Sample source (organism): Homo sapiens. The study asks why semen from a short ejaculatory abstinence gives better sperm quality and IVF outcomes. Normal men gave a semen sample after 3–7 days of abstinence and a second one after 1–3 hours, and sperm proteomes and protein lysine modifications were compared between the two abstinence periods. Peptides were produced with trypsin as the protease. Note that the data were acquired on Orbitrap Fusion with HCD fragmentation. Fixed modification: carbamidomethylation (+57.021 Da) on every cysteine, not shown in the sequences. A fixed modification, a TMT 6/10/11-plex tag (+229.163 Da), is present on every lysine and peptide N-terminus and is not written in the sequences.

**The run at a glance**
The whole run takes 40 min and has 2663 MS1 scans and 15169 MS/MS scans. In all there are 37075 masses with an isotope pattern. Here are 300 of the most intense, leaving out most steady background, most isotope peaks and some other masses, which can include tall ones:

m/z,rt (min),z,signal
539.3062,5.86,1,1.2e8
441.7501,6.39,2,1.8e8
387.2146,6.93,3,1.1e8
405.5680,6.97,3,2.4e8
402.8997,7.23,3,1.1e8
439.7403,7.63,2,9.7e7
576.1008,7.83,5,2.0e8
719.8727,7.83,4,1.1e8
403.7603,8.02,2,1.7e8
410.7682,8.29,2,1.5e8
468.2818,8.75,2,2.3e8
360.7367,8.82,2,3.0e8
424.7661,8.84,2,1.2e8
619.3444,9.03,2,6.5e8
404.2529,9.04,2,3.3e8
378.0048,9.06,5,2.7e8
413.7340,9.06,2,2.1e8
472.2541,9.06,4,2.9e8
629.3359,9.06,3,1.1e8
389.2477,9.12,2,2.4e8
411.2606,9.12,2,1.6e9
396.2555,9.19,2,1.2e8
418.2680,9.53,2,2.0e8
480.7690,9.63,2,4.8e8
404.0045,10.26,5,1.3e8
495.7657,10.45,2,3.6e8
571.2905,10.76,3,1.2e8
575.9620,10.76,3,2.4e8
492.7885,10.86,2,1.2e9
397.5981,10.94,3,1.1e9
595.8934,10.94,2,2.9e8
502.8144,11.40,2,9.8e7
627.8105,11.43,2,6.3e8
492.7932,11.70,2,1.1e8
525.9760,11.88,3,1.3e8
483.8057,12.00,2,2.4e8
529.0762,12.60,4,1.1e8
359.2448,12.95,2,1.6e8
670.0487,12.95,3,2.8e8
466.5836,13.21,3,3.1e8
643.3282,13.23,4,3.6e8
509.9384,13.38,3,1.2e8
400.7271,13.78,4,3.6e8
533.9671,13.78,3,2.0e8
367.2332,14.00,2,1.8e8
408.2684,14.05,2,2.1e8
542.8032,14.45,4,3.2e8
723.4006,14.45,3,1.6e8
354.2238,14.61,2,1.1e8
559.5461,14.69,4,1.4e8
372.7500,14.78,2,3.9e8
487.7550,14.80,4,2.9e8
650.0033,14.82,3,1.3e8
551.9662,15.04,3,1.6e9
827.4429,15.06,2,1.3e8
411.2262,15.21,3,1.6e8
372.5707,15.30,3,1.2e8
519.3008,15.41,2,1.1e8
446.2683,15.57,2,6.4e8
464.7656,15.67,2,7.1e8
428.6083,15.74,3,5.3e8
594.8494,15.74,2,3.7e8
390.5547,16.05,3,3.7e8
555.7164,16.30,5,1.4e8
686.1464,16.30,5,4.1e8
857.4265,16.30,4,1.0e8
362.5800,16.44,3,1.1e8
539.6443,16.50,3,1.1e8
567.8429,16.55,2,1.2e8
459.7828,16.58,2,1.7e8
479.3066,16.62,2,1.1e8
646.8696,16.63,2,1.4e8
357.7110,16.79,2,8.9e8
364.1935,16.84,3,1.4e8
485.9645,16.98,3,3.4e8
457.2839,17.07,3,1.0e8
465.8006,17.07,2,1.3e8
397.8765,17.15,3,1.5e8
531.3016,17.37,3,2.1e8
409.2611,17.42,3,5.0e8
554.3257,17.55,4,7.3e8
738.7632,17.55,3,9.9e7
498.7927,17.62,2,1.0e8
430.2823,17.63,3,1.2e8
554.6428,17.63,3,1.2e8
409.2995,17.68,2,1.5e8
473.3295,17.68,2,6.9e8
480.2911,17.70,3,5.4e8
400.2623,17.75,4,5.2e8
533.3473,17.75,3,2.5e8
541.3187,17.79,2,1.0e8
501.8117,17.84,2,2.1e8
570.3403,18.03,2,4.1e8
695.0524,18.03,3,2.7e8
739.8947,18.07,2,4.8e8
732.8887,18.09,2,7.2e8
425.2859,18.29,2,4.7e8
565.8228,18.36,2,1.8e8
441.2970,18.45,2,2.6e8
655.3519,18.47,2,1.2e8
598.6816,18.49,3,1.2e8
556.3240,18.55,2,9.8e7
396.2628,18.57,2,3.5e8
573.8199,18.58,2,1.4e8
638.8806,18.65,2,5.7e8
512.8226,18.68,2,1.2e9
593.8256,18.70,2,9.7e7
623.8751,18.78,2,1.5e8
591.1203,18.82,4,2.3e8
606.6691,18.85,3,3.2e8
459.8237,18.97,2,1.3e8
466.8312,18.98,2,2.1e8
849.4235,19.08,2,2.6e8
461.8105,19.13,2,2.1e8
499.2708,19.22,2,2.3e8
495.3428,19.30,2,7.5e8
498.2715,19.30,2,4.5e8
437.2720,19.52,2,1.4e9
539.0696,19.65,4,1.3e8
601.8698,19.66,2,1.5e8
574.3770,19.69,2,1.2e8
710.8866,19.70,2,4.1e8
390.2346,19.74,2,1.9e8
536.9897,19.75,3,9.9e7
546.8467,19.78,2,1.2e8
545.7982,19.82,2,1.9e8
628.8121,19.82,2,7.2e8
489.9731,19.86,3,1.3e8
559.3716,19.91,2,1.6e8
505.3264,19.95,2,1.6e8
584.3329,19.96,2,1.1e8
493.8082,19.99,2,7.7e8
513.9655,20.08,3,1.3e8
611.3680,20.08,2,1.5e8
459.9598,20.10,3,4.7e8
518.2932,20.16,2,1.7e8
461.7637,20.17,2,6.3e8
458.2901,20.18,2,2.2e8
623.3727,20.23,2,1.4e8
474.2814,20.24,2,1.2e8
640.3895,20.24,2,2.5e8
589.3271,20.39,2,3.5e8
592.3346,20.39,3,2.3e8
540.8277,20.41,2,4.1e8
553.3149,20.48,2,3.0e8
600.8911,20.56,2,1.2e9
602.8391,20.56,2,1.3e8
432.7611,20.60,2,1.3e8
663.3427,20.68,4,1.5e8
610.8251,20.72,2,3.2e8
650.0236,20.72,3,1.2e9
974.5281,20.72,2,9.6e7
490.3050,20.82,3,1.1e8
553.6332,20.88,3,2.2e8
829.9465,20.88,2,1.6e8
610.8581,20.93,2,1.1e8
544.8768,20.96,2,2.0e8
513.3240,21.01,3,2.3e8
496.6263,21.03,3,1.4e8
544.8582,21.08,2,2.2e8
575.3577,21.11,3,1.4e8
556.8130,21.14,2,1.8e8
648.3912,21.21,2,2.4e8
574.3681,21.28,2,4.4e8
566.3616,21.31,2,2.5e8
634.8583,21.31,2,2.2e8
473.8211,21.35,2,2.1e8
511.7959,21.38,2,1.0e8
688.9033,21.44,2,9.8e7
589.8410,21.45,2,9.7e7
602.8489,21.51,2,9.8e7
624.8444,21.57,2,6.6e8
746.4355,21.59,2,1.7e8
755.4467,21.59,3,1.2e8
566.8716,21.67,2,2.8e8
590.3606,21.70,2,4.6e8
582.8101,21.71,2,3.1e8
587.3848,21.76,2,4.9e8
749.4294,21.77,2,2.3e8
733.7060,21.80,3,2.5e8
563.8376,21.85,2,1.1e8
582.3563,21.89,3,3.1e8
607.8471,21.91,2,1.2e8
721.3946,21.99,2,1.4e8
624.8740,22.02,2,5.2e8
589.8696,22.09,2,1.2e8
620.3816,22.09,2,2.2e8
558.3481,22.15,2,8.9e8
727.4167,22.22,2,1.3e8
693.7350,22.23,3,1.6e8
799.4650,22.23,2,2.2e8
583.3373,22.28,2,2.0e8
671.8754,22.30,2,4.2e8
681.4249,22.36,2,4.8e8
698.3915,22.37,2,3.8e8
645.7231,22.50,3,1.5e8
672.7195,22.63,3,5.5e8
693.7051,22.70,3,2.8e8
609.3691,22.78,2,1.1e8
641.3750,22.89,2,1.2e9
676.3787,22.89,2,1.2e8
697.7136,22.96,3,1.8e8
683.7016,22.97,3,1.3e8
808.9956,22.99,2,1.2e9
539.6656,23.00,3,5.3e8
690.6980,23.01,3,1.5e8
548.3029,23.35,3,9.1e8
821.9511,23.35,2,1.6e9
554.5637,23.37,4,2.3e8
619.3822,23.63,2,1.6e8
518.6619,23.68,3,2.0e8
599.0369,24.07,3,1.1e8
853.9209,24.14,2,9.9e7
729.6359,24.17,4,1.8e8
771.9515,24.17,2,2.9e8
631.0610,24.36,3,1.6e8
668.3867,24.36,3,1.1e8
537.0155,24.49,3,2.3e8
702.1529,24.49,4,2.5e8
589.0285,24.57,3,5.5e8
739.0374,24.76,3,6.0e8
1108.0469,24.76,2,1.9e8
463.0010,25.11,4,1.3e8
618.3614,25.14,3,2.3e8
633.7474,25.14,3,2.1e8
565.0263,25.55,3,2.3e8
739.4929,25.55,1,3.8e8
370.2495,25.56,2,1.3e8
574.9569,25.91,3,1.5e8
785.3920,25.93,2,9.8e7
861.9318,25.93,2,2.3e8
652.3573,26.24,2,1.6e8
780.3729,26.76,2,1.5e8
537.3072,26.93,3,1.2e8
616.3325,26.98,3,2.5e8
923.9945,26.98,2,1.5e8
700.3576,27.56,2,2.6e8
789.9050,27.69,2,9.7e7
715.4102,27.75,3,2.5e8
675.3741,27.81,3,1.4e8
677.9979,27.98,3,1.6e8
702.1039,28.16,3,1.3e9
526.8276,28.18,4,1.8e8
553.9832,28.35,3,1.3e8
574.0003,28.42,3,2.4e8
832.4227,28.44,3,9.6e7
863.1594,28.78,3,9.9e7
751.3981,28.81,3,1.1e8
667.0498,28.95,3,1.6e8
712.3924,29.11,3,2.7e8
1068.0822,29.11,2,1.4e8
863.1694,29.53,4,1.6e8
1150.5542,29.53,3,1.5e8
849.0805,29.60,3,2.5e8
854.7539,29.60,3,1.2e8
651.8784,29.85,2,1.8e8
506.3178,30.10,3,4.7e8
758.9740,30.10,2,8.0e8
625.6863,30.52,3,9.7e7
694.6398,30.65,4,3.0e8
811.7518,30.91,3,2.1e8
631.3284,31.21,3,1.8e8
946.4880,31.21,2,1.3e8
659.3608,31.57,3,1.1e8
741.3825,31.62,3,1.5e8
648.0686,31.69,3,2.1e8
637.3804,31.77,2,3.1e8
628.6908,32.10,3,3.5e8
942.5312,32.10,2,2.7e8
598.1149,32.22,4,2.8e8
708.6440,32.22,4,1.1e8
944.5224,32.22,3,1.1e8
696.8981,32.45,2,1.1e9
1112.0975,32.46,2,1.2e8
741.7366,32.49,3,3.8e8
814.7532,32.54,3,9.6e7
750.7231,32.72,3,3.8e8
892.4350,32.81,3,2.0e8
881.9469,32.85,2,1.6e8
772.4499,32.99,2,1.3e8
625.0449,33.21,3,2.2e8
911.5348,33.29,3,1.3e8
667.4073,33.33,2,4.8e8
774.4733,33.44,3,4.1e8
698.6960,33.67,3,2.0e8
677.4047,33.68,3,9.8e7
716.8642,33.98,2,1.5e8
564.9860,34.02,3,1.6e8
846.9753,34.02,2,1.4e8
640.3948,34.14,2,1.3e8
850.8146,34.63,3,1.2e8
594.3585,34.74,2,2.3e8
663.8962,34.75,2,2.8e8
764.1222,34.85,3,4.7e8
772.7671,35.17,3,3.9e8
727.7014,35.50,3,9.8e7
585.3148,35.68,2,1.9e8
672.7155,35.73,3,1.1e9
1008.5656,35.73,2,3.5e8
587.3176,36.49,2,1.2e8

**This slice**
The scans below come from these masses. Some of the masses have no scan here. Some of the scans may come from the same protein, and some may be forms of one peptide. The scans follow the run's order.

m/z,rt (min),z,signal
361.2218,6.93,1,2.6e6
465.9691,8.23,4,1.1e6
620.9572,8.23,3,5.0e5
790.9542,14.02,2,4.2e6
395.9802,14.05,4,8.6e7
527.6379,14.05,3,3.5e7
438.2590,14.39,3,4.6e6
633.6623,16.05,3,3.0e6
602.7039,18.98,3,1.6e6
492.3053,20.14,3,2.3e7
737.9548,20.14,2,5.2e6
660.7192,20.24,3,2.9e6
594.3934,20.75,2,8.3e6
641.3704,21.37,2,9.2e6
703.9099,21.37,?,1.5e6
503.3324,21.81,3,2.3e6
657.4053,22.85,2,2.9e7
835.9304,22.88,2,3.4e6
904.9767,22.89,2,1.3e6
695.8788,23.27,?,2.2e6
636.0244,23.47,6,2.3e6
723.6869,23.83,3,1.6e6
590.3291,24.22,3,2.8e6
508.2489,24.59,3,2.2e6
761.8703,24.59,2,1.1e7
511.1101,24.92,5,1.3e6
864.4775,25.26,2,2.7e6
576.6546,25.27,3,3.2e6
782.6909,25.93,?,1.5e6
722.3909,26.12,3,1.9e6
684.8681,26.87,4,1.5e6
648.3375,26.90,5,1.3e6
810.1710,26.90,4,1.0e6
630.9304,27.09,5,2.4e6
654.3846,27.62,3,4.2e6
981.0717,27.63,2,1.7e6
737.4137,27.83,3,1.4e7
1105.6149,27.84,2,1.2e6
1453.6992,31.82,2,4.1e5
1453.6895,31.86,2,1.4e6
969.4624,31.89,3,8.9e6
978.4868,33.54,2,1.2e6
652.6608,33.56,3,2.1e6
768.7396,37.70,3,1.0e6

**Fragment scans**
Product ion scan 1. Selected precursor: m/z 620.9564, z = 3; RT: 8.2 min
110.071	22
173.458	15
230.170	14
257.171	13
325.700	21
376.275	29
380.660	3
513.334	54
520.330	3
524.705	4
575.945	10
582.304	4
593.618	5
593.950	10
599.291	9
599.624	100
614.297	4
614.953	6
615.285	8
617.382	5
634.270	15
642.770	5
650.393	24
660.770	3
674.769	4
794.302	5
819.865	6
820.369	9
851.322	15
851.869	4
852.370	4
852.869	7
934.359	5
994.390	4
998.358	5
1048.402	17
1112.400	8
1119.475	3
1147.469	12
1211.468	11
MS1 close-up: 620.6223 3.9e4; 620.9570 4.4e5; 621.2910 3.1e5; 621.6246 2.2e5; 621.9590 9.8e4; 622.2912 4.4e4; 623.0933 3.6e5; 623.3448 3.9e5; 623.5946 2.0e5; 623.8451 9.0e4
Top candidate: CEDCGM(ox)NVHHK
Confidence in the match: 0.99
Alternatives: none
Identified fragments:
  599.624 precursor-CH4SO^3+
  513.334 y2
  376.275 y1
  650.393 y3
  110.071 Imm-H
  325.700 y3^2+
  1048.402 b7-CH4SO
  851.322 b5
  634.270 b3
  230.170 cleaved tag
  257.171 y2^2+
  1147.469 b8-CH4SO
  1211.468 b8
  615.285 precursor-NH3^3+
  1112.400 b7
  614.953 precursor-H2O^3+
  794.302 b4
  998.358 b6
  934.359 b6-CH4SO
  614.297 y8^2+
  674.769 b9^2+
  582.304 y8-CH4SO^2+

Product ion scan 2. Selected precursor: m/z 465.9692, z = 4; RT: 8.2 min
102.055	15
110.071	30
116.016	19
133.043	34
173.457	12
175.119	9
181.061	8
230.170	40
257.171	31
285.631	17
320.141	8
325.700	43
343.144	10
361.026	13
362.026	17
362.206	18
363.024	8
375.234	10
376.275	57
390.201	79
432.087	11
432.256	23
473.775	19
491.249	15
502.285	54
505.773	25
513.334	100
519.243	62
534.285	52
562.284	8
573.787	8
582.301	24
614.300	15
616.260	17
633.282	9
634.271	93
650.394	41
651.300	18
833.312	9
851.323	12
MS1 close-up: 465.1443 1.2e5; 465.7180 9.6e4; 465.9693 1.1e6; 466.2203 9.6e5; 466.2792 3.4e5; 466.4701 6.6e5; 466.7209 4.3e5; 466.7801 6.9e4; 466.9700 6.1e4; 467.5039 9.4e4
Same neutral mass as scan 1, in a different charge state and at about the same time. Recurring here: that scan's b3, b5, y1, y2, y2^2+, y3, y3^2+ and y8^2+.
Top candidate: CEDCGM(ox)NVHHK
Confidence in the match: 0.99
Alternatives: none
Identified fragments:
  513.334 y2
  634.271 b3
  390.201 b1
  519.243 b2
  376.275 y1
  502.285 y7-CH4SO^2+
  534.285 y7^2+
  325.700 y3^2+
  650.394 y3
  230.170 cleaved tag
  133.043 Imm-C(cam)
  257.171 y2^2+
  110.071 Imm-H
  505.773 y6^2+
  582.301 y8-CH4SO^2+
  432.256 y5^2+
  473.775 y6-CH4SO^2+
  362.206 a1
  616.260 b3-H2O
  491.249 a2
  102.055 Imm-E
  614.300 y8^2+
  851.323 b5
  375.234 y4^2+
  833.312 b5-H2O

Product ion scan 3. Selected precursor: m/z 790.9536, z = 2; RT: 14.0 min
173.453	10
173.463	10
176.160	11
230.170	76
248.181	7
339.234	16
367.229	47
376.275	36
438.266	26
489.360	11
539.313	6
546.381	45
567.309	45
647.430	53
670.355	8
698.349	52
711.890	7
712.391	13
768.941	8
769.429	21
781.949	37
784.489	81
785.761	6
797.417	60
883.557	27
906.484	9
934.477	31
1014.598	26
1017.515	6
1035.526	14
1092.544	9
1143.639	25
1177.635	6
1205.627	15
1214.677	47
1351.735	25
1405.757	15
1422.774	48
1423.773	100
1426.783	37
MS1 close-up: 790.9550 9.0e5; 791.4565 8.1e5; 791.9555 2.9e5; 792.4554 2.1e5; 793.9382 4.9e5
Top candidate: HAEMVHTGLK
Confidence in the match: 0.99
Alternatives: none
Identified fragments:
  784.489 y5
  230.170 cleaved tag
  797.417 b5
  647.430 y4
  698.349 b4
  367.229 b1
  1214.677 y9
  546.381 y3
  567.309 b3
  781.949 precursor-H2O^2+
  376.275 y1
  934.477 b6
  883.557 y6
  1014.598 y7
  438.266 b2
  1143.639 y8
  339.234 a1
  1205.627 b9
  1035.526 b7
  489.360 y2
  906.484 a6
  1092.544 b8
  670.355 a4
  539.313 a3
  1177.635 a9
  1017.515 b7-H2O

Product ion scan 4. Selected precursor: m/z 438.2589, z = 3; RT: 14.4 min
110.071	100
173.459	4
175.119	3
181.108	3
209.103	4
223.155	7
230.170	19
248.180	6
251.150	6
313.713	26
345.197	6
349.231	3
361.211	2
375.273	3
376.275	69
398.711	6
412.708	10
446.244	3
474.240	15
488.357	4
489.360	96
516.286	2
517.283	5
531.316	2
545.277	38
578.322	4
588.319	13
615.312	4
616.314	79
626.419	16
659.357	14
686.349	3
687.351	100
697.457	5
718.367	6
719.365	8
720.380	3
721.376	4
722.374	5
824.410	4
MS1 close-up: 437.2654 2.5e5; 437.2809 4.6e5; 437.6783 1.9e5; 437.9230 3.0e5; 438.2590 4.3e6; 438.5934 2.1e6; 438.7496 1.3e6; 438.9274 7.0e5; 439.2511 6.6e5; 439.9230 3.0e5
Top candidate: DEAAAHLK
Confidence in the match: 0.99
Alternatives: none
Identified fragments:
  110.071 Imm-H
  687.351 b5
  489.360 y2
  616.314 b4
  376.275 y1
  545.277 b3
  313.713 y3^2+
  230.170 cleaved tag
  626.419 y3
  474.240 b2
  659.357 a5
  588.319 a4
  412.708 b6^2+
  223.155 int. HL-CO
  345.197 b1
  251.150 int. HL
  517.283 a3
  697.457 y4
  209.103 int. AH
  824.410 b6
  181.108 int. AH-CO
  349.231 y4^2+
  446.244 a2

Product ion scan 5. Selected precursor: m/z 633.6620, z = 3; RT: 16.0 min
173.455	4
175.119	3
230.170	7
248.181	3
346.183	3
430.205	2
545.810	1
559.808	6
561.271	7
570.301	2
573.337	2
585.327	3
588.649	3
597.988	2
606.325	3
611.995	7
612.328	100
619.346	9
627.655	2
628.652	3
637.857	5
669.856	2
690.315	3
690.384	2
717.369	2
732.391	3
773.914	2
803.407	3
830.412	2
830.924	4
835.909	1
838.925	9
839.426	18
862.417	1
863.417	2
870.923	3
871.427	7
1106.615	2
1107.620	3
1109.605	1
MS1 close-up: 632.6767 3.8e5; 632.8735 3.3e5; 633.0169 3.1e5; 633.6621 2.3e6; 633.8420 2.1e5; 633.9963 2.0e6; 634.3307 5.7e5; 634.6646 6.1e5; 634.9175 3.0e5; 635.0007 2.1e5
Top candidate: SEDEAKFPTM(ox)NR
Confidence in the match: 0.90
Alternatives: none
Identified fragments:
  612.328 precursor-CH4SO^3+
  561.271 b3
  230.170 cleaved tag
  559.808 b6^2+
  637.857 y9-CH4SO^2+
  175.119 y1
  690.315 b4
  732.391 b9^2+
  669.856 y9^2+
  627.655 precursor-H2O^3+
  570.301 y5-CH4SO
  717.369 y6-CH4SO

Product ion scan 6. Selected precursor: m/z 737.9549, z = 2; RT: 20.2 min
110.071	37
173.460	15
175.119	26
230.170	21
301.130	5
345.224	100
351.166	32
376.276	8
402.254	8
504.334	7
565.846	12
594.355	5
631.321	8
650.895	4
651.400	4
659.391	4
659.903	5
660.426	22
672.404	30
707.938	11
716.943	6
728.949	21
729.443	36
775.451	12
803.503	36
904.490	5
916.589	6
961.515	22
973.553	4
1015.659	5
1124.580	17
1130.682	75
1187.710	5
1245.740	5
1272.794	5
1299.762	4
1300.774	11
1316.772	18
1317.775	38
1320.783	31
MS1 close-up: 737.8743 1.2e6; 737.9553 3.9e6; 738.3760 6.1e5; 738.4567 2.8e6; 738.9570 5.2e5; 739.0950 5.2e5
Top candidate: TKDIVN(deam)GLR
Confidence in the match: 0.99
Alternatives: none
Identified fragments:
  345.224 y3
  1130.682 b6
  729.443 precursor-NH3^2+
  803.503 b3
  672.404 y6
  175.119 y1
  230.170 cleaved tag
  728.949 precursor-H2O^2+
  565.846 b6^2+
  916.589 b4
  1015.659 b5
  1187.710 b7
  594.355 b7^2+
  650.895 b8^2+
  651.400 b8^2+ isotope

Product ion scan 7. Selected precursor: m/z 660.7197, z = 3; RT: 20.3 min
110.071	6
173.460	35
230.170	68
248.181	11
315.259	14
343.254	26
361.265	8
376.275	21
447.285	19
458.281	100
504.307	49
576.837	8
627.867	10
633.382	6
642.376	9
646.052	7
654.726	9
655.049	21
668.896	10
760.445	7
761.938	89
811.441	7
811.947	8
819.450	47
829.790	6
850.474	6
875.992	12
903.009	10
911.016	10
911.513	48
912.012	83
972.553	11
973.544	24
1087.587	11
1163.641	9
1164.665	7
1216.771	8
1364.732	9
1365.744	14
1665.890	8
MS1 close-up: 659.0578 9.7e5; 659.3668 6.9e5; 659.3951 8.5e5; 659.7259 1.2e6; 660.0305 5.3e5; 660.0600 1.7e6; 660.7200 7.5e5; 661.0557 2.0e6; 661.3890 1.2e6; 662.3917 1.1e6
Top candidate: IN(deam)SITVDNCKK
Confidence in the match: 0.98
Alternatives: none
Identified fragments:
  458.281 b2
  761.938 y9^2+
  230.170 cleaved tag
  504.307 y4^2+
  819.450 y10^2+
  343.254 b1
  973.544 b7
  655.049 precursor-NH3^3+
  376.275 y1
  447.285 y3^2+
  315.259 a1
  1087.587 b8

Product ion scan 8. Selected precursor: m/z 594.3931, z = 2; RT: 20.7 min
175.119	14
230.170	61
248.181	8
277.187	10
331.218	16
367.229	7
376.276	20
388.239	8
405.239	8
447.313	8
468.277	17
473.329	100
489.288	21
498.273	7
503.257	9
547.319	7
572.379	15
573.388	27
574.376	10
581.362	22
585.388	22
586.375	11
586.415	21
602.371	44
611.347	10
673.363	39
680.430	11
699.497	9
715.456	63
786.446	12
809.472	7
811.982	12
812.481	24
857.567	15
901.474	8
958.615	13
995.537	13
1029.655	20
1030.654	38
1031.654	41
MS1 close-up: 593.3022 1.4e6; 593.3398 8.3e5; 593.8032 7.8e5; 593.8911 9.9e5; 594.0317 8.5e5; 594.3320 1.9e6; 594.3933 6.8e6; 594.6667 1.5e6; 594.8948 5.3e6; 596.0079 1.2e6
Top candidate: TGTILPK
Confidence in the match: 0.99
Alternatives: none
Identified fragments:
  473.329 y2
  715.456 b5
  230.170 cleaved tag
  602.371 b4
  585.388 precursor-H2O^2+
  586.415 y3
  489.288 b3
  376.276 y1
  331.218 b1
  857.567 y6
  574.376 a4
  699.497 y4
  388.239 b2

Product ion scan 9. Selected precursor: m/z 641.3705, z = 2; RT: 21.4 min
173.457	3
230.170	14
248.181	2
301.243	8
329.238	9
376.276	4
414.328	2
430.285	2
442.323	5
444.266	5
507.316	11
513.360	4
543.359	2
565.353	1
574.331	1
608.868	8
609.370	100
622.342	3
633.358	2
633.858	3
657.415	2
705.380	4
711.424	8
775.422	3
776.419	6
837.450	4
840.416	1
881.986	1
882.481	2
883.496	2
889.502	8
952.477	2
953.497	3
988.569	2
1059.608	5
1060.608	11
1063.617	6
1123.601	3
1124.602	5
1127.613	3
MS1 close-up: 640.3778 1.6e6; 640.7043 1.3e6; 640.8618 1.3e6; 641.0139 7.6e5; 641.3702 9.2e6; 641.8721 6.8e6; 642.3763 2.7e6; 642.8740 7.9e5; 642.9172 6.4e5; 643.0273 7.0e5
Top candidate: VLAM(ox)DMK
Confidence in the match: 0.99
Alternatives: none
Identified fragments:
  609.370 precursor-CH4SO^2+
  230.170 cleaved tag
  507.316 y2
  329.238 b1
  711.424 b5-CH4SO
  301.243 a1
  889.502 y6-CH4SO
  776.419 y5-CH4SO
  442.323 b2
  705.380 y4-CH4SO
  376.276 y1
  513.360 b3
  953.497 y6
  775.422 b5
  622.342 y3
  414.328 a2
  840.416 y5

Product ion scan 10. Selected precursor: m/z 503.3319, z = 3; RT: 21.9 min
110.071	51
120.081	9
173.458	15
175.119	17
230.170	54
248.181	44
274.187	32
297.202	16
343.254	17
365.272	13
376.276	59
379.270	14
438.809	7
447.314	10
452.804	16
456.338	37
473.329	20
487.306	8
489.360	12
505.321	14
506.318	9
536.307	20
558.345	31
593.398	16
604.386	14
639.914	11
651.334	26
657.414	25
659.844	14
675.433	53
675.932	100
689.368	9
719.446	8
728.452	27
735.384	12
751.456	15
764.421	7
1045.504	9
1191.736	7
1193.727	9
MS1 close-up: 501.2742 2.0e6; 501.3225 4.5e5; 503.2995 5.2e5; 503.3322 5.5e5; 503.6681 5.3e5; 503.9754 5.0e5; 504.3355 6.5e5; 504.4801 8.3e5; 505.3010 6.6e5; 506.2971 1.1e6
Top candidate: KGLFVEK
Confidence in the match: 0.99
Alternatives: none
Identified fragments:
  376.276 y1
  230.170 cleaved tag
  558.345 b6-NH3^2+
  452.804 b4^2+
  751.456 y4
  604.386 y3
  379.270 b3^2+
  505.321 y2
  120.081 Imm-F
  487.306 y2-H2O

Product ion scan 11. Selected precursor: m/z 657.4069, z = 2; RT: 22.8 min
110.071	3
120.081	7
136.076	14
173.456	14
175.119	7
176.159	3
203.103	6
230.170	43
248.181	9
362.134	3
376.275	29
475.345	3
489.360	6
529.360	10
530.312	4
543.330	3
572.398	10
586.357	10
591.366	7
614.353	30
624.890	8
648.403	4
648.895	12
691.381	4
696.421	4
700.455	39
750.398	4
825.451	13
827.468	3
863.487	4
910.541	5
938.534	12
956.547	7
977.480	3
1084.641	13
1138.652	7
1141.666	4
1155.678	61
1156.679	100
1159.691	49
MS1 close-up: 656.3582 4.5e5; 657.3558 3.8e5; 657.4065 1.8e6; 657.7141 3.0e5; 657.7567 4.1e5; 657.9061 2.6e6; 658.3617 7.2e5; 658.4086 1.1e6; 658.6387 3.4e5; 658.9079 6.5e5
Top candidate: unidentified

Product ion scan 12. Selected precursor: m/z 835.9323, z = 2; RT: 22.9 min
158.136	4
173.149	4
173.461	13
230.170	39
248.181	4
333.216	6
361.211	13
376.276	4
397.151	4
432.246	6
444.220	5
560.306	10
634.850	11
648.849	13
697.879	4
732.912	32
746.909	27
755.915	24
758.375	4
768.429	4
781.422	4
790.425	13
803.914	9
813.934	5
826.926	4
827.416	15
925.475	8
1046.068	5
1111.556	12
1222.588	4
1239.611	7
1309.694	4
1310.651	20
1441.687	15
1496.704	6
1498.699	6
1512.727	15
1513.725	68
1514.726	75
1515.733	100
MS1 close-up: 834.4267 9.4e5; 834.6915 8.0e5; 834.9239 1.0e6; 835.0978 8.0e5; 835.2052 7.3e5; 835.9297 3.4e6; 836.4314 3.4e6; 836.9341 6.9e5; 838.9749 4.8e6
Top candidate: no peptide assigned

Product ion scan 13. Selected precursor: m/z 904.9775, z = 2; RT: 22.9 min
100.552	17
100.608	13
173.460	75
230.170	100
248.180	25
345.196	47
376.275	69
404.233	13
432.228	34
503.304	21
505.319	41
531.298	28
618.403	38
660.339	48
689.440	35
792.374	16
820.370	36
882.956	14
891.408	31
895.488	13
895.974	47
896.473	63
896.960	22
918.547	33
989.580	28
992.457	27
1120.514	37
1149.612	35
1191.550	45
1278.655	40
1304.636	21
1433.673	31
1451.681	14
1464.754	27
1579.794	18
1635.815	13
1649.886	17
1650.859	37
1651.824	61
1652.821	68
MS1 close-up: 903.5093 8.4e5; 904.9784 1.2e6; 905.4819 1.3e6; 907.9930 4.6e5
Top candidate: DSVECATQALEK
Confidence in the match: 0.99
Alternatives: none
Identified fragments:
  230.170 cleaved tag
  376.275 y1
  896.473 precursor-H2O^2+ isotope
  660.339 b4
  345.196 b1
  895.974 precursor-H2O^2+
  1191.550 b9
  505.319 y2
  1278.655 y9
  618.403 y3
  1120.514 b8
  820.370 b5
  689.440 y4
  1149.612 y8
  432.228 b2
  918.547 y6
  1433.673 b11
  891.408 b6
  531.298 b3
  989.580 y7
  1464.754 y11
  992.457 b7
  1304.636 b10
  503.304 a3
  792.374 a5
  404.233 a2

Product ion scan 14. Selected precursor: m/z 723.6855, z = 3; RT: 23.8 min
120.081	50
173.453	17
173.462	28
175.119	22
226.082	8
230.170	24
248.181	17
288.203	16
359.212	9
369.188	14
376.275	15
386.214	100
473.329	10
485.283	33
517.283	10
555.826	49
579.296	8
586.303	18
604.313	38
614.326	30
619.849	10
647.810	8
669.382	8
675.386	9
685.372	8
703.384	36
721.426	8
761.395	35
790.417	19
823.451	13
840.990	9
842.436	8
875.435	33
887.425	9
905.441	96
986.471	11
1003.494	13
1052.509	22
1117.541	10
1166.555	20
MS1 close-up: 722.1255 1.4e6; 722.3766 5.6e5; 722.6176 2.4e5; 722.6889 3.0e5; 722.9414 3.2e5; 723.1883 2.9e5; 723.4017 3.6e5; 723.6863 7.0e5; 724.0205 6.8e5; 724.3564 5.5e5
Top candidate: EASSVSDFNQNFEVPNR
Confidence in the match: 0.99
Alternatives: none
Identified fragments:
  386.214 y3
  905.441 b7
  120.081 Imm-F
  604.313 b4
  703.384 b5
  761.395 y6
  485.283 y4
  875.435 y7
  614.326 y5
  230.170 cleaved tag
  175.119 y1
  1052.509 b8
  1166.555 b9
  790.417 b6
  586.303 b4-H2O
  369.188 y3-NH3
  1003.494 y8
  986.471 y8-NH3
  1117.541 y9
  517.283 b3
  887.425 b7-H2O
  675.386 a5
  359.212 b1
  685.372 b5-H2O

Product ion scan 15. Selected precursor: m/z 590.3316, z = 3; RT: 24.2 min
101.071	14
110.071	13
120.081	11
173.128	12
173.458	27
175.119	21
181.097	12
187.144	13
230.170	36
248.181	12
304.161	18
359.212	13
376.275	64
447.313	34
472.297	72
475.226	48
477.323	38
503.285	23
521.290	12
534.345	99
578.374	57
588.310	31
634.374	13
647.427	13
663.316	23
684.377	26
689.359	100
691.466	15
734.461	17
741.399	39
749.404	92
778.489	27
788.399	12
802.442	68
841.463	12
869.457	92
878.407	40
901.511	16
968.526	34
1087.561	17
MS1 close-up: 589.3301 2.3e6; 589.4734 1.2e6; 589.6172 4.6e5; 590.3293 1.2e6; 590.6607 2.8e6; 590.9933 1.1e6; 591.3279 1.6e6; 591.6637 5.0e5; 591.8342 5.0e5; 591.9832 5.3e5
Top candidate: CICSQLSLTTK
Confidence in the match: 0.99
Alternatives: none
Identified fragments:
  376.275 y1
  578.374 y3
  878.407 b5
  477.323 y2
  230.170 cleaved tag
  778.489 y5
  663.316 b3
  503.285 b2
  101.071 Imm-Q

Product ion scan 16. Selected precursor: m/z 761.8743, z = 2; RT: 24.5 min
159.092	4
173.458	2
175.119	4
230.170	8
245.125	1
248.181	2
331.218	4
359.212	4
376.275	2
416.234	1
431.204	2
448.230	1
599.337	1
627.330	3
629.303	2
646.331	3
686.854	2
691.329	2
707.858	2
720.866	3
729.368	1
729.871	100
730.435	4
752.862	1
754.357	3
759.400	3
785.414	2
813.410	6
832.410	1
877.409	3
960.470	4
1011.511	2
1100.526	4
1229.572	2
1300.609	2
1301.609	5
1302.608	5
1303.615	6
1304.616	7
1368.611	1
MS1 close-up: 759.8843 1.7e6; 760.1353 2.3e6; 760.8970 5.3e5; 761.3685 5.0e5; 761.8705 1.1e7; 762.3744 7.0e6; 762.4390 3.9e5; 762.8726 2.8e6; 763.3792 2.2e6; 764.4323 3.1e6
Top candidate: EGM(ox)GAWPTWSR
Confidence in the match: 0.90
Alternatives: none
Identified fragments:
  729.871 precursor-CH4SO^2+
  230.170 cleaved tag
  813.410 b6-CH4SO
  1100.526 y10-CH4SO
  331.218 a1
  359.212 b1
  159.092 Imm-W
  175.119 y1
  960.470 y8
  646.331 y5
  627.330 b5-CH4SO
  877.409 b6
  629.303 y5-NH3
  691.329 b5
  1011.511 b8-CH4SO
  431.204 y3-NH3
  832.410 y6
  752.862 precursor-H2O^2+
  245.125 y2-NH3
  416.234 b2
  448.230 y3

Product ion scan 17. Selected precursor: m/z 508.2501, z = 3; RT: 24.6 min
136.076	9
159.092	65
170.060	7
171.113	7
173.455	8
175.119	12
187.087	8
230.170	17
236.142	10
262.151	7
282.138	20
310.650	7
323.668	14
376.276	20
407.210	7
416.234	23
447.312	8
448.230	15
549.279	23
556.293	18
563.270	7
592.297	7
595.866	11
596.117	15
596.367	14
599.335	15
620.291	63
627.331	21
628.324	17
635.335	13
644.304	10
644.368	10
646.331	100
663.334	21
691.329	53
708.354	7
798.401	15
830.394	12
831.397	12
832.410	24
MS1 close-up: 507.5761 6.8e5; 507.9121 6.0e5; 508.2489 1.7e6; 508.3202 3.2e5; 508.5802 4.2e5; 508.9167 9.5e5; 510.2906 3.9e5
The same neutral mass as scan 16, at another charge and at about the same time. The peaks in common include that scan's b2, b5, y1, y3, y5 and y6.
Top candidate: EGM(ox)GAWPTWSR
Confidence in the match: 0.99
Alternatives: none
Identified fragments:
  646.331 y5
  159.092 Imm-W
  620.291 b4
  691.329 b5
  832.410 y6
  416.234 b2
  549.279 y4
  663.334 a5
  627.331 b5-CH4SO
  556.293 b4-CH4SO
  230.170 cleaved tag
  628.324 y5-H2O
  448.230 y3
  323.668 y5^2+
  175.119 y1
  262.151 y2
  563.270 b3
  592.297 a4

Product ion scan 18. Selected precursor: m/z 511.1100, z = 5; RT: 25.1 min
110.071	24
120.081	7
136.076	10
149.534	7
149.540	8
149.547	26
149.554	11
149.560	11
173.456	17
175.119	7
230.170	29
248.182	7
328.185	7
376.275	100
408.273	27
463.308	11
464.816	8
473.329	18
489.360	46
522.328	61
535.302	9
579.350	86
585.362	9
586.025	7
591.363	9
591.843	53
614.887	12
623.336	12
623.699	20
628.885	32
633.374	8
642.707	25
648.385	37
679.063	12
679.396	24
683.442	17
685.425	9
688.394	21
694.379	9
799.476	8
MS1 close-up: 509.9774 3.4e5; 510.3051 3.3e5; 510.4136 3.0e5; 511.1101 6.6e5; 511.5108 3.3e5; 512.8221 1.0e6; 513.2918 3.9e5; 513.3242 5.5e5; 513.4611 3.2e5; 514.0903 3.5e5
Top candidate: DLKLDNVLLDRDGHIK
Confidence in the match: 0.99
Alternatives: none
Identified fragments:
  376.275 y1
  579.350 b6^2+
  522.328 b5^2+
  591.843 y8^2+
  489.360 y2
  648.385 y9^2+
  628.885 b7^2+
  230.170 cleaved tag
  408.273 b3^2+
  642.707 b13^3+
  110.071 Imm-H
  688.394 b14^3+
  623.699 b12^3+
  683.442 y4
  535.302 y7^2+
  685.425 b8^2+
  585.362 b11^3+
  464.816 b4^2+
  799.476 b10^2+

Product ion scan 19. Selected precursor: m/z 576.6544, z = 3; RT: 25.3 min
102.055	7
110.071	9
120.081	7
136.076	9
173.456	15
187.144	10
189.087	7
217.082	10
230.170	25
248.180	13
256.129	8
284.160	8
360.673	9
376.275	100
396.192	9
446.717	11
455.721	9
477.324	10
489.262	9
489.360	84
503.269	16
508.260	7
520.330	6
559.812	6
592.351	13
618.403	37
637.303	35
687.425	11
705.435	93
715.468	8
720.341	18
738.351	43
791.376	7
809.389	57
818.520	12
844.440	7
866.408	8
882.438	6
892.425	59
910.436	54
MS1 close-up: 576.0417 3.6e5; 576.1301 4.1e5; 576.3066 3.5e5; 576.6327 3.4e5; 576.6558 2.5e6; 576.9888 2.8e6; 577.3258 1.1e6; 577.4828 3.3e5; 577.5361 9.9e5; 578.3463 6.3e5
Top candidate: DYETATLSEIK
Confidence in the match: 0.99
Alternatives: none
Identified fragments:
  376.275 y1
  705.435 y4
  489.360 y2
  892.425 b6-H2O
  809.389 b5
  910.436 b6
  738.351 b4
  618.403 y3
  637.303 b3
  230.170 cleaved tag
  720.341 b4-H2O
  818.520 y5
  687.425 y4-H2O
  217.082 int. SE
  136.076 Imm-Y
  791.376 b5-H2O
  508.260 b2
  189.087 int. SE-CO
  102.055 Imm-E
  882.438 a6

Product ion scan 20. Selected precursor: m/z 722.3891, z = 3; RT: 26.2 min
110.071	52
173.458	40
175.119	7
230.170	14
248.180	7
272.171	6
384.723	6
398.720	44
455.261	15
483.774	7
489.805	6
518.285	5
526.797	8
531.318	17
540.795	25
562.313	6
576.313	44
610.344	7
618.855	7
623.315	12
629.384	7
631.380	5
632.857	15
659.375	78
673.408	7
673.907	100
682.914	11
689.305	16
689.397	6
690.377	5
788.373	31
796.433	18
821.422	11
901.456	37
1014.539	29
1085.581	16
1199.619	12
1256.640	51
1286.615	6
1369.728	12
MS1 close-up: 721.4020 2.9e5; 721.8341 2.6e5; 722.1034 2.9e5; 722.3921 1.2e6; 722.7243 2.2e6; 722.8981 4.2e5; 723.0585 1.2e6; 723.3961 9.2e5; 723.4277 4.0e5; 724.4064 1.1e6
Top candidate: MGIQHLGNALLVCEQPR
Confidence in the match: 0.99
Alternatives: none
Identified fragments:
  659.375 b4
  110.071 Imm-H
  1256.640 y11
  398.720 b5^2+
  576.313 b9^2+
  901.456 y7
  788.373 y6
  1014.539 y8
  540.795 b8^2+
  796.433 b5
  531.318 b3
  689.305 y5
  1085.581 y9
  455.261 b6^2+
  632.857 b10^2+
  230.170 cleaved tag
  1199.619 y10
  1369.728 y12
  483.774 b7^2+
  175.119 y1
  689.397 b11^2+
  272.171 y2
  631.380 a4

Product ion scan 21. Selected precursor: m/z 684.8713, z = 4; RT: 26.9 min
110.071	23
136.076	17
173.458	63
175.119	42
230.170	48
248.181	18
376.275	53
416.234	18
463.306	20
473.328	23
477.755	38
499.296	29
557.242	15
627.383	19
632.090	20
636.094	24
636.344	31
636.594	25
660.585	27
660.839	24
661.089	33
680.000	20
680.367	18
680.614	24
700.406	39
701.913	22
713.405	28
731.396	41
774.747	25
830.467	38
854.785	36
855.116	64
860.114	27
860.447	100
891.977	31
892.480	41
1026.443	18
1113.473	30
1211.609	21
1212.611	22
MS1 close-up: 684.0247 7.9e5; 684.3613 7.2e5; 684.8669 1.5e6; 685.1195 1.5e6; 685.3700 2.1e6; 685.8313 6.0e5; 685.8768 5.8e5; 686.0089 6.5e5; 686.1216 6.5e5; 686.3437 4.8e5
Top candidate: ADKSTLSTYLEDCKFDR
Confidence in the match: 0.90
Alternatives: none
Identified fragments:
  855.116 b16^3+ isotope
  230.170 cleaved tag
  175.119 y1
  892.480 b12^2+ isotope
  477.755 y5^2+
  854.785 b16^3+
  891.977 b12^2+
  713.405 b9^2+
  680.614 precursor-NH3^4+
  416.234 b2
  680.367 precursor-H2O^4+
  136.076 Imm-Y

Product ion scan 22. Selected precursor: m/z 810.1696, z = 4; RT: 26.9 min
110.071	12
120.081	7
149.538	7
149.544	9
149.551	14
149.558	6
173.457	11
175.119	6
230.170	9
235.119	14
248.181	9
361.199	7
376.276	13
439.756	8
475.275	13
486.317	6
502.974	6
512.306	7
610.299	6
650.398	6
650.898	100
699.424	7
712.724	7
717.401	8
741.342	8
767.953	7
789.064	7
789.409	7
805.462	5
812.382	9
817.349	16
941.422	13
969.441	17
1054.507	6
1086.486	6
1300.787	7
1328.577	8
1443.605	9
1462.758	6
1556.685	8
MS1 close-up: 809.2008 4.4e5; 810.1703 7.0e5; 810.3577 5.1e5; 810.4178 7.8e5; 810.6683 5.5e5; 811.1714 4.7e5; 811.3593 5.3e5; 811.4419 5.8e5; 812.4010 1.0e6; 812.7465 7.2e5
Top candidate: SKIPSITDPHFIDNCIEAHNEWR
Confidence in the match: 0.99
Alternatives: none
Identified fragments:
  650.898 b8^2+
  969.441 y15^2+
  235.119 int. PH
  941.422 y7
  110.071 Imm-H
  230.170 cleaved tag
  1443.605 y11
  812.382 y6
  1328.577 y10
  741.342 y5
  1556.685 y12
  120.081 Imm-F
  361.199 y2
  512.306 b10^3+
  699.424 b9^2+
  1300.787 b8
  767.953 b10^2+
  610.299 int. PHFID
  175.119 y1
  486.317 b5^2+
  1054.507 y8

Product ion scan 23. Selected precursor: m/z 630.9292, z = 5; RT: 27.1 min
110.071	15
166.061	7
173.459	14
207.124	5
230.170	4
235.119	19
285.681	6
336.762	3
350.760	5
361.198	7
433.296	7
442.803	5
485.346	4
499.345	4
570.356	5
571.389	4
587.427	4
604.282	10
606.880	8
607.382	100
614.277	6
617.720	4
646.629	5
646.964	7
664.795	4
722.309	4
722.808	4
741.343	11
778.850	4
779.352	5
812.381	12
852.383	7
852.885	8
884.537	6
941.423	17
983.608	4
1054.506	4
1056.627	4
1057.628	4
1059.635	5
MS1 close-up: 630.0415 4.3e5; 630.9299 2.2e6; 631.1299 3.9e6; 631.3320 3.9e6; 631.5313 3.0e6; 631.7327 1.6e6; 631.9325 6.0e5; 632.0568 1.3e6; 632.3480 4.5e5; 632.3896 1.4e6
Against scan 22, this peptide measures about 87.04 Da lighter. Recurring here: that scan's y2, y5, y6, y7 and y8. Moved by the same mass, divided by the ion's charge: that scan's b5^2+ to 442.803 (b4^2+ here), b8^2+ to 607.382 (b7^2+ here).
Top candidate: KIPSITDPHFIDNCIEAHNEWR
Confidence in the match: 0.99
Alternatives: none
Identified fragments:
  607.382 b7^2+
  235.119 int. PH
  941.423 y7
  110.071 Imm-H
  812.381 y6
  741.343 y5
  604.282 y4
  852.885 y13^2+ isotope
  361.198 y2
  852.383 y13^2+
  646.964 y15^3+ isotope
  614.277 y14^3+
  442.803 b4^2+
  350.760 b2^2+
  207.124 int. PH-CO
  779.352 y12^2+ isotope
  646.629 y15^3+
  1054.506 y8
  722.808 y11^2+ isotope
  722.309 y11^2+
  778.850 y12^2+
  230.170 cleaved tag
  499.345 b5^2+
  664.795 y10^2+
  587.427 b1

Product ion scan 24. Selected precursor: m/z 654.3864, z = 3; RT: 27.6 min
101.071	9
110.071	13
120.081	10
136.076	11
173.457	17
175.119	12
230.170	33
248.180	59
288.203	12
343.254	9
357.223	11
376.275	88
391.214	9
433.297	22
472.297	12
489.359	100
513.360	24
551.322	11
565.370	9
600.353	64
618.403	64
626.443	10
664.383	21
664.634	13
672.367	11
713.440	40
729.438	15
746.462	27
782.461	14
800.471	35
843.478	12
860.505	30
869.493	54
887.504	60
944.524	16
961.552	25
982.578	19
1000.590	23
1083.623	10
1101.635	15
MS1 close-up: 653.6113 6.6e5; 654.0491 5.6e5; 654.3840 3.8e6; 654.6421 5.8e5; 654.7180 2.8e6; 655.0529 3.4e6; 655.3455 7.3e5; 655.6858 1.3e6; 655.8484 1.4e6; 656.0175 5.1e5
Top candidate: IEQISSITNQELK
Confidence in the match: 0.90
Alternatives: none
Identified fragments:
  489.359 y2
  376.275 y1
  600.353 b3
  618.403 y3
  887.504 b6
  869.493 b6-H2O
  713.440 b4
  800.471 b5
  230.170 cleaved tag
  860.505 y5
  746.462 y4
  961.552 y6
  1000.590 b7
  982.578 b7-H2O
  944.524 y6-NH3
  729.438 y4-NH3
  1101.635 b8
  782.461 b5-H2O
  472.297 b2
  843.478 y5-NH3
  1083.623 b8-H2O
  343.254 b1
  101.071 Imm-Q

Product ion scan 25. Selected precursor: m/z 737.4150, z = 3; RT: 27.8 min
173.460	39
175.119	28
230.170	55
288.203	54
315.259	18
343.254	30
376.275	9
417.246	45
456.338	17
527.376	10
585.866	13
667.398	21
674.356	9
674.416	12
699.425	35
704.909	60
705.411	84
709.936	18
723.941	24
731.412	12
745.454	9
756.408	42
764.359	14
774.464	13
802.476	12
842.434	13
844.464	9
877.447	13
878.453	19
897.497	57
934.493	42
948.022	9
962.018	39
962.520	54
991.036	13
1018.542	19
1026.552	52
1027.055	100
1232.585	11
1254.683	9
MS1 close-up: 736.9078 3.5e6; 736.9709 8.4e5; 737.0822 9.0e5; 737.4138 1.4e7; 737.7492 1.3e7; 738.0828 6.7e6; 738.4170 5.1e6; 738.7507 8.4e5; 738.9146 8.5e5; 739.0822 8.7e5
Top candidate: ILAGDKNYITMDELR
Confidence in the match: 0.99
Alternatives: none
Identified fragments:
  897.497 b12^2+
  230.170 cleaved tag
  962.520 b13^2+ isotope
  288.203 y2
  417.246 y3
  756.408 y10^2+
  934.493 y14^2+
  962.018 b13^2+
  699.425 b5
  343.254 b1
  175.119 y1
  723.941 b9^2+
  667.398 b8^2+
  315.259 a1
  456.338 b2
  764.359 y6
  774.464 b10^2+
  585.866 b7^2+
  877.447 y7
  842.434 y12^2+
  731.412 precursor-H2O^3+
  527.376 b3

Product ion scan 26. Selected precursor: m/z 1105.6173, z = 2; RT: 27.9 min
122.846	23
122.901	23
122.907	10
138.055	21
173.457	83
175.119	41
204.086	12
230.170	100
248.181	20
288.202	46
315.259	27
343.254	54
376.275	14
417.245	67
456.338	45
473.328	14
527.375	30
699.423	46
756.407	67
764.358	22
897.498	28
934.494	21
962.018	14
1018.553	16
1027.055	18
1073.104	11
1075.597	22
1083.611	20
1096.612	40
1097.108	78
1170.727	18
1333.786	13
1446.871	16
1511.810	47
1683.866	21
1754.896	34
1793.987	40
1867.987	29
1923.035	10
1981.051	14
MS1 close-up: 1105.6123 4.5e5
The same neutral mass as scan 25, at another charge and at about the same time. The peaks in common include scan 25's b12^2+, b13^2+, y1, y2, y3, y6, y10^2+ and y14^2+.
Top candidate: ILAGDKNYITMDELR
Confidence in the match: 0.99
Alternatives: none
Identified fragments:
  230.170 cleaved tag
  1097.108 precursor-NH3^2+
  417.245 y3
  756.407 y10^2+
  343.254 b1
  1511.810 y10
  288.202 y2
  699.423 b5
  456.338 b2
  175.119 y1
  1793.987 b12
  1096.612 precursor-H2O^2+
  1754.896 y13
  527.375 b3
  1867.987 y14
  897.498 b12^2+
  315.259 a1
  764.358 y6
  1683.866 y12
  934.494 y14^2+
  1170.727 b7
  1018.553 b14^2+
  1446.871 b9
  962.018 b13^2+
  1333.786 b8
  1923.035 b13

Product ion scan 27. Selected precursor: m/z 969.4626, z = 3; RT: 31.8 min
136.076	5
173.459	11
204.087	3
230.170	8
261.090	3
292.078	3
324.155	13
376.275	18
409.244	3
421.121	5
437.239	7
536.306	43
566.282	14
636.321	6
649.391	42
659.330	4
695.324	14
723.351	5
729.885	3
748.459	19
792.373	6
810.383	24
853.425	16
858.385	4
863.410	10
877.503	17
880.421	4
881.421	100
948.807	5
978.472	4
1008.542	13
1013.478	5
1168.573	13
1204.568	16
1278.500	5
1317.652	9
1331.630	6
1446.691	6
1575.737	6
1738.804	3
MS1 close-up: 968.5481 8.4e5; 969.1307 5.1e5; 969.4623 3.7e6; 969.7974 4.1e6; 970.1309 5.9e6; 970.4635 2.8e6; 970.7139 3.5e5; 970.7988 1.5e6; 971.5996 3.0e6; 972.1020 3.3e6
Top candidate: GYGESSAPPEIEEYCMEVLCK
Confidence in the match: 0.99
Alternatives: none
Identified fragments:
  881.421 b7
  536.306 y2
  649.391 y3
  810.383 b6
  748.459 y4
  376.275 y1
  877.503 y5
  853.425 a7
  1204.568 b10
  695.324 int. PPEIEE
  566.282 int. PPEIE
  324.155 int. PPE
  1168.573 y7
  1008.542 y6
  863.410 b7-H2O
  1317.652 b11
  230.170 cleaved tag
  437.239 int. PPEI
  1446.691 b12
  792.373 b6-H2O
  636.321 b4
  1331.630 y8
  1575.737 b13
  421.121 int. CME
  1013.478 y14^2+
  723.351 b5
  136.076 Imm-Y
  978.472 b8
  1738.804 b14
  292.078 int. CM
  261.090 int. ME

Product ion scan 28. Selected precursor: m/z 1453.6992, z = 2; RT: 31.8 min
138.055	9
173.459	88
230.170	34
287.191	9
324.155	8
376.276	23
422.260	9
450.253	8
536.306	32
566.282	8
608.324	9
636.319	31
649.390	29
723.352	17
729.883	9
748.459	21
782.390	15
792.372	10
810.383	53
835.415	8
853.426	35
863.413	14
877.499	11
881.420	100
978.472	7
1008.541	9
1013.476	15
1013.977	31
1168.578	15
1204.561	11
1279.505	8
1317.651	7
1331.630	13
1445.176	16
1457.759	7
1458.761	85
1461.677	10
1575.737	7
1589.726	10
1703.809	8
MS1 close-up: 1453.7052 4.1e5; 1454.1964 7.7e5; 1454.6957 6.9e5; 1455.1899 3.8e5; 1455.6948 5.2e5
The same neutral mass as scan 27, at another charge and at about the same time. Shared peaks include scan 27's y2, y3, y4, y5, y6, y7, y8 and y14^2+.
Top candidate: GYGESSAPPEIEEYCMEVLCK
Confidence in the match: 0.90
Alternatives: none
Identified fragments:
  881.420 b7
  810.383 b6
  853.426 a7
  230.170 cleaved tag
  536.306 y2
  636.319 b4
  1013.977 y14^2+ isotope
  649.390 y3
  376.276 y1
  748.459 y4
  723.352 b5
  1445.176 precursor-NH3^2+
  1168.578 y7
  1013.476 y14^2+
  782.390 a6
  863.413 b7-H2O
  1331.630 y8
  1204.561 b10
  877.499 y5
  792.372 b6-H2O
  1589.726 y10
  608.324 a4
  422.260 a2
  287.191 b1
  1008.541 y6
  450.253 b2
  324.155 int. PPE
  566.282 int. PPEIE
  1575.737 b13
  978.472 b8
  1317.651 b11

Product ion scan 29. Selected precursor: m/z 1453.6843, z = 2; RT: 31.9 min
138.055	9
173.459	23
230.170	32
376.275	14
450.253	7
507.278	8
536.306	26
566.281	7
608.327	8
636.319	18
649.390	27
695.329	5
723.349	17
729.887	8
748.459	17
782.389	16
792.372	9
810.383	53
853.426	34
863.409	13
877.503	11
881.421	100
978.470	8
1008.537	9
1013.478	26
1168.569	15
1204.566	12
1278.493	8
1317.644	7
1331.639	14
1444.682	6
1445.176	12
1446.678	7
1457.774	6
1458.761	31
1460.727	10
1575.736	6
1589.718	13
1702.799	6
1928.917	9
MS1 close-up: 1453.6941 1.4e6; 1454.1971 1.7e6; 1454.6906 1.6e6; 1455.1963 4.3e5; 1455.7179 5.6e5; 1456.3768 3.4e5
Same neutral mass as scan 27, in a different charge state and at about the same time. Shared peaks include that scan's y2, y3, y4, y5, y6, y7, y8 and y14^2+.
Top candidate: GYGESSAPPEIEEYCMEVLCK
Confidence in the match: 0.99
Alternatives: none
Identified fragments:
  881.421 b7
  810.383 b6
  853.426 a7
  230.170 cleaved tag
  649.390 y3
  536.306 y2
  1013.478 y14^2+
  636.319 b4
  723.349 b5
  748.459 y4
  782.389 a6
  1168.569 y7
  376.275 y1
  1331.639 y8
  863.409 b7-H2O
  1589.718 y10
  1204.566 b10
  1445.176 precursor-NH3^2+
  877.503 y5
  1928.917 y13
  1008.537 y6
  792.372 b6-H2O
  978.470 b8
  507.278 b3
  608.327 a4
  450.253 b2
  1317.644 b11
  566.281 int. PPEIE
  1575.736 b13
  1444.682 precursor-H2O^2+
  1702.799 y11
  695.329 int. PPEIEE

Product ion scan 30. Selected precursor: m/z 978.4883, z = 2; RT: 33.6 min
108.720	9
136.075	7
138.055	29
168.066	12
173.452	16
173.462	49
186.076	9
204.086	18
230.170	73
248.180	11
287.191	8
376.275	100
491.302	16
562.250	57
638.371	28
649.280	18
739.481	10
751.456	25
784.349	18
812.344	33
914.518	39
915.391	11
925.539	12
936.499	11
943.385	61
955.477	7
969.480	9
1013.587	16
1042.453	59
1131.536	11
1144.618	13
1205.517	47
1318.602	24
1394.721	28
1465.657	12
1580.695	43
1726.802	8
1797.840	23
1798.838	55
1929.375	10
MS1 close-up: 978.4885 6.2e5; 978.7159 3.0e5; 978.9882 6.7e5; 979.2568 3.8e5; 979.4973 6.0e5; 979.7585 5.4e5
Top candidate: GCDSYMVYLFDK
Confidence in the match: 0.99
Alternatives: none
Identified fragments:
  376.275 y1
  230.170 cleaved tag
  943.385 b6
  1042.453 b7
  562.250 b3
  1205.517 b8
  1580.695 b11
  914.518 y5
  812.344 b5
  638.371 y3
  1394.721 y9
  751.456 y4
  1318.602 b9
  649.280 b4
  784.349 a5
  491.302 y2
  1013.587 y6
  1144.618 y7
  1465.657 b10
  915.391 a6
  969.480 precursor-H2O^2+
  287.191 b1
  136.075 Imm-Y

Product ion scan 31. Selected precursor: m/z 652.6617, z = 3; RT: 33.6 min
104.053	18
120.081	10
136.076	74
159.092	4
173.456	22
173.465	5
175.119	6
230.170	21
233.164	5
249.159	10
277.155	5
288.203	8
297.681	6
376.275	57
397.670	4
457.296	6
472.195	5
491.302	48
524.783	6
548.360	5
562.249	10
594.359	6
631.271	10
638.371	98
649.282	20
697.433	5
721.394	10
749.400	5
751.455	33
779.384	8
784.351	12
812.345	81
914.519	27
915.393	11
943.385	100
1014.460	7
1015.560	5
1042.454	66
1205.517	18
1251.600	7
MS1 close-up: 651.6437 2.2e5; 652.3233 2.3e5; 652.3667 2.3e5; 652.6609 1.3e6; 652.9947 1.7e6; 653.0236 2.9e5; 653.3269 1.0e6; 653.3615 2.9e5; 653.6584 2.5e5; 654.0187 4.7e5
Same neutral mass as scan 30, in a different charge state and at about the same time. Shared peaks include scan 30's b6, b7, b8, y1, y2, y3, y4 and y5.
Top candidate: GCDSYMVYLFDK
Confidence in the match: 0.99
Alternatives: none
Identified fragments:
  943.385 b6
  638.371 y3
  812.345 b5
  136.076 Imm-Y
  1042.454 b7
  376.275 y1
  491.302 y2
  751.455 y4
  914.519 y5
  230.170 cleaved tag
  649.282 b4
  104.053 Imm-M
  1205.517 b8
  784.351 a5
  915.393 a6
  120.081 Imm-F
  631.271 b4-H2O
  249.159 int. YL-CO
  562.249 b3
  1014.460 a7
  277.155 int. YL

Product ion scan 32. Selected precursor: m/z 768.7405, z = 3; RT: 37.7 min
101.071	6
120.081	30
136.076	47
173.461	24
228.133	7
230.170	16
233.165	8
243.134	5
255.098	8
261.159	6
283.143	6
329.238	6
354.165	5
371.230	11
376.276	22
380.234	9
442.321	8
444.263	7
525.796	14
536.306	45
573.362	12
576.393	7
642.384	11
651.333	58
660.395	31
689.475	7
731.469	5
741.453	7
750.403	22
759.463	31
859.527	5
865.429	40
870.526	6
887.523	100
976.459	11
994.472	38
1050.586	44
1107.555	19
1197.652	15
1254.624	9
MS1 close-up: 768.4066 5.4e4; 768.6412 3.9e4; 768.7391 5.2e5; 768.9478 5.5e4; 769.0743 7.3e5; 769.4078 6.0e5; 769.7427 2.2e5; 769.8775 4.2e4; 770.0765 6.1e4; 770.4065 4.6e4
Top candidate: VLMSVQYFLEDVDCK
Confidence in the match: 0.99
Alternatives: none
Identified fragments:
  887.523 b6
  651.333 y3
  136.076 Imm-Y
  536.306 y2
  1050.586 b7
  865.429 y5
  994.472 y6
  759.463 b5
  660.395 b4
  120.081 Imm-F
  376.276 y1
  750.403 y4
  1107.555 y7
  230.170 cleaved tag
  1197.652 b8
  573.362 b3
  642.384 b4-H2O
  976.459 y6-H2O
  1254.624 y8
  442.321 b2
  233.165 int. FL-CO
  741.453 b5-H2O
  228.133 int. VQ
  101.071 Imm-Q
  329.238 b1
  261.159 int. FL
  859.527 a6
  731.469 a5
  243.134 int. LE

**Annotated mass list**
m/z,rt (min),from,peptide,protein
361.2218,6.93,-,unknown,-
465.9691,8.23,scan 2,CEDCGM(ox)NVHHK,PRKCD
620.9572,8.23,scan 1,CEDCGM(ox)NVHHK,PRKCD
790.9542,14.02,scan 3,HAEMVHTGLK,CAP1
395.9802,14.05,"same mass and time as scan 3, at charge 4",HAEMVHTGLK,CAP1
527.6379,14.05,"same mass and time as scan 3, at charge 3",HAEMVHTGLK,CAP1
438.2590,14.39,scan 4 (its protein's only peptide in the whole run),DEAAAHLK,IQUB (rests on one peptide)
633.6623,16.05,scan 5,SEDEAKFPTM(ox)NR,PRKCD
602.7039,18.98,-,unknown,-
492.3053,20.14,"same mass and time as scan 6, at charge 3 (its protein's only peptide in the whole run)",TKDIVN(deam)GLR,CAPZB (rests on one peptide)
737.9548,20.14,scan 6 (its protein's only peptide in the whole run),TKDIVN(deam)GLR,CAPZB (rests on one peptide)
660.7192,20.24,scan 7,IN(deam)SITVDNCKK,CAP1
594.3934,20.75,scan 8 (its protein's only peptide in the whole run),TGTILPK,IQCN (rests on one peptide)
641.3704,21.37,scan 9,VLAM(ox)DMK,EPHX2
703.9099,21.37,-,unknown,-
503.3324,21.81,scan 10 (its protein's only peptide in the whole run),KGLFVEK,USP24 (rests on one peptide)
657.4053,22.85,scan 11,unknown,-
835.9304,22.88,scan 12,unknown,-
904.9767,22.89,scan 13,DSVECATQALEK,DYNLL1
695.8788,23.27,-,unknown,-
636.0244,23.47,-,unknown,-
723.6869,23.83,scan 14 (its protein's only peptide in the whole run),EASSVSDFNQNFEVPNR,MNDA (rests on one peptide)
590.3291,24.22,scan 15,CICSQLSLTTK,SCRN1
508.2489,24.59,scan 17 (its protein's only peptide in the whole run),EGM(ox)GAWPTWSR,LYZL4 (rests on one peptide)
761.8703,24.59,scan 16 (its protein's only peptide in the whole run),EGM(ox)GAWPTWSR,LYZL4 (rests on one peptide)
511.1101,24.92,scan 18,DLKLDNVLLDRDGHIK,PRKCD
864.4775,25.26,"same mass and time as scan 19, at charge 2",DYETATLSEIK,ACTN1
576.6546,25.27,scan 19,DYETATLSEIK,ACTN1
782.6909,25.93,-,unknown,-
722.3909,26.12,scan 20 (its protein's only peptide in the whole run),MGIQHLGNALLVCEQPR,TOMM20L (rests on one peptide)
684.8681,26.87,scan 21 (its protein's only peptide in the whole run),ADKSTLSTYLEDCKFDR,COMMD3 (rests on one peptide)
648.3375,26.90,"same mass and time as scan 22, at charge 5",SKIPSITDPHFIDNCIEAHNEWR,GLIPR1L1
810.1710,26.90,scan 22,SKIPSITDPHFIDNCIEAHNEWR,GLIPR1L1
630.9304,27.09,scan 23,KIPSITDPHFIDNCIEAHNEWR,GLIPR1L1
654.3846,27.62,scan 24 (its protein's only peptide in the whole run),IEQISSITNQELK,IFT74 (rests on one peptide)
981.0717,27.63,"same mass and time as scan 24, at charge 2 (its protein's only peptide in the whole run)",IEQISSITNQELK,IFT74 (rests on one peptide)
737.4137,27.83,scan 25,ILAGDKNYITMDELR,ACTN1
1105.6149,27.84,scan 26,ILAGDKNYITMDELR,ACTN1
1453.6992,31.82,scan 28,GYGESSAPPEIEEYCMEVLCK,EPHX2
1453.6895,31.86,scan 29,GYGESSAPPEIEEYCMEVLCK,EPHX2
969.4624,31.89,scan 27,GYGESSAPPEIEEYCMEVLCK,EPHX2
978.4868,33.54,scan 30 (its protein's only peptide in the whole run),GCDSYMVYLFDK,CHUK (rests on one peptide)
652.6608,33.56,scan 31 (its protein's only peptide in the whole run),GCDSYMVYLFDK,CHUK (rests on one peptide)
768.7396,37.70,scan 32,VLMSVQYFLEDVDCK,PRKCD

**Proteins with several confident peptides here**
- Scans 1, 2, 5, 18 and 32: 4 peptides of Protein kinase C delta type (PRKCD, Q05655). These scans cover residues 114-128, 133-144, 261-271 and 473-488 of its 676 residues.
- Scans 3 and 7: 2 peptides of Adenylyl cyclase-associated protein 1 (CAP1, Q01518). These scans cover residues 72-81 and 367-377 of its 475 residues.
- Scans 9, 27, 28 and 29: 2 peptides of Bifunctional epoxide hydrolase 2 (EPHX2, P34913). These scans cover residues 288-315 of its 555 residues.
- Scans 19, 25 and 26: 2 peptides of Alpha-actinin-1 (ACTN1, P12814). These scans cover residues 421-431 and 835-849 of its 892 residues.
- Scans 22 and 23: 2 peptides of GLIPR1-like protein 1 (GLIPR1L1, Q6UWM5). These scans cover residues 23-45 of its 242 residues.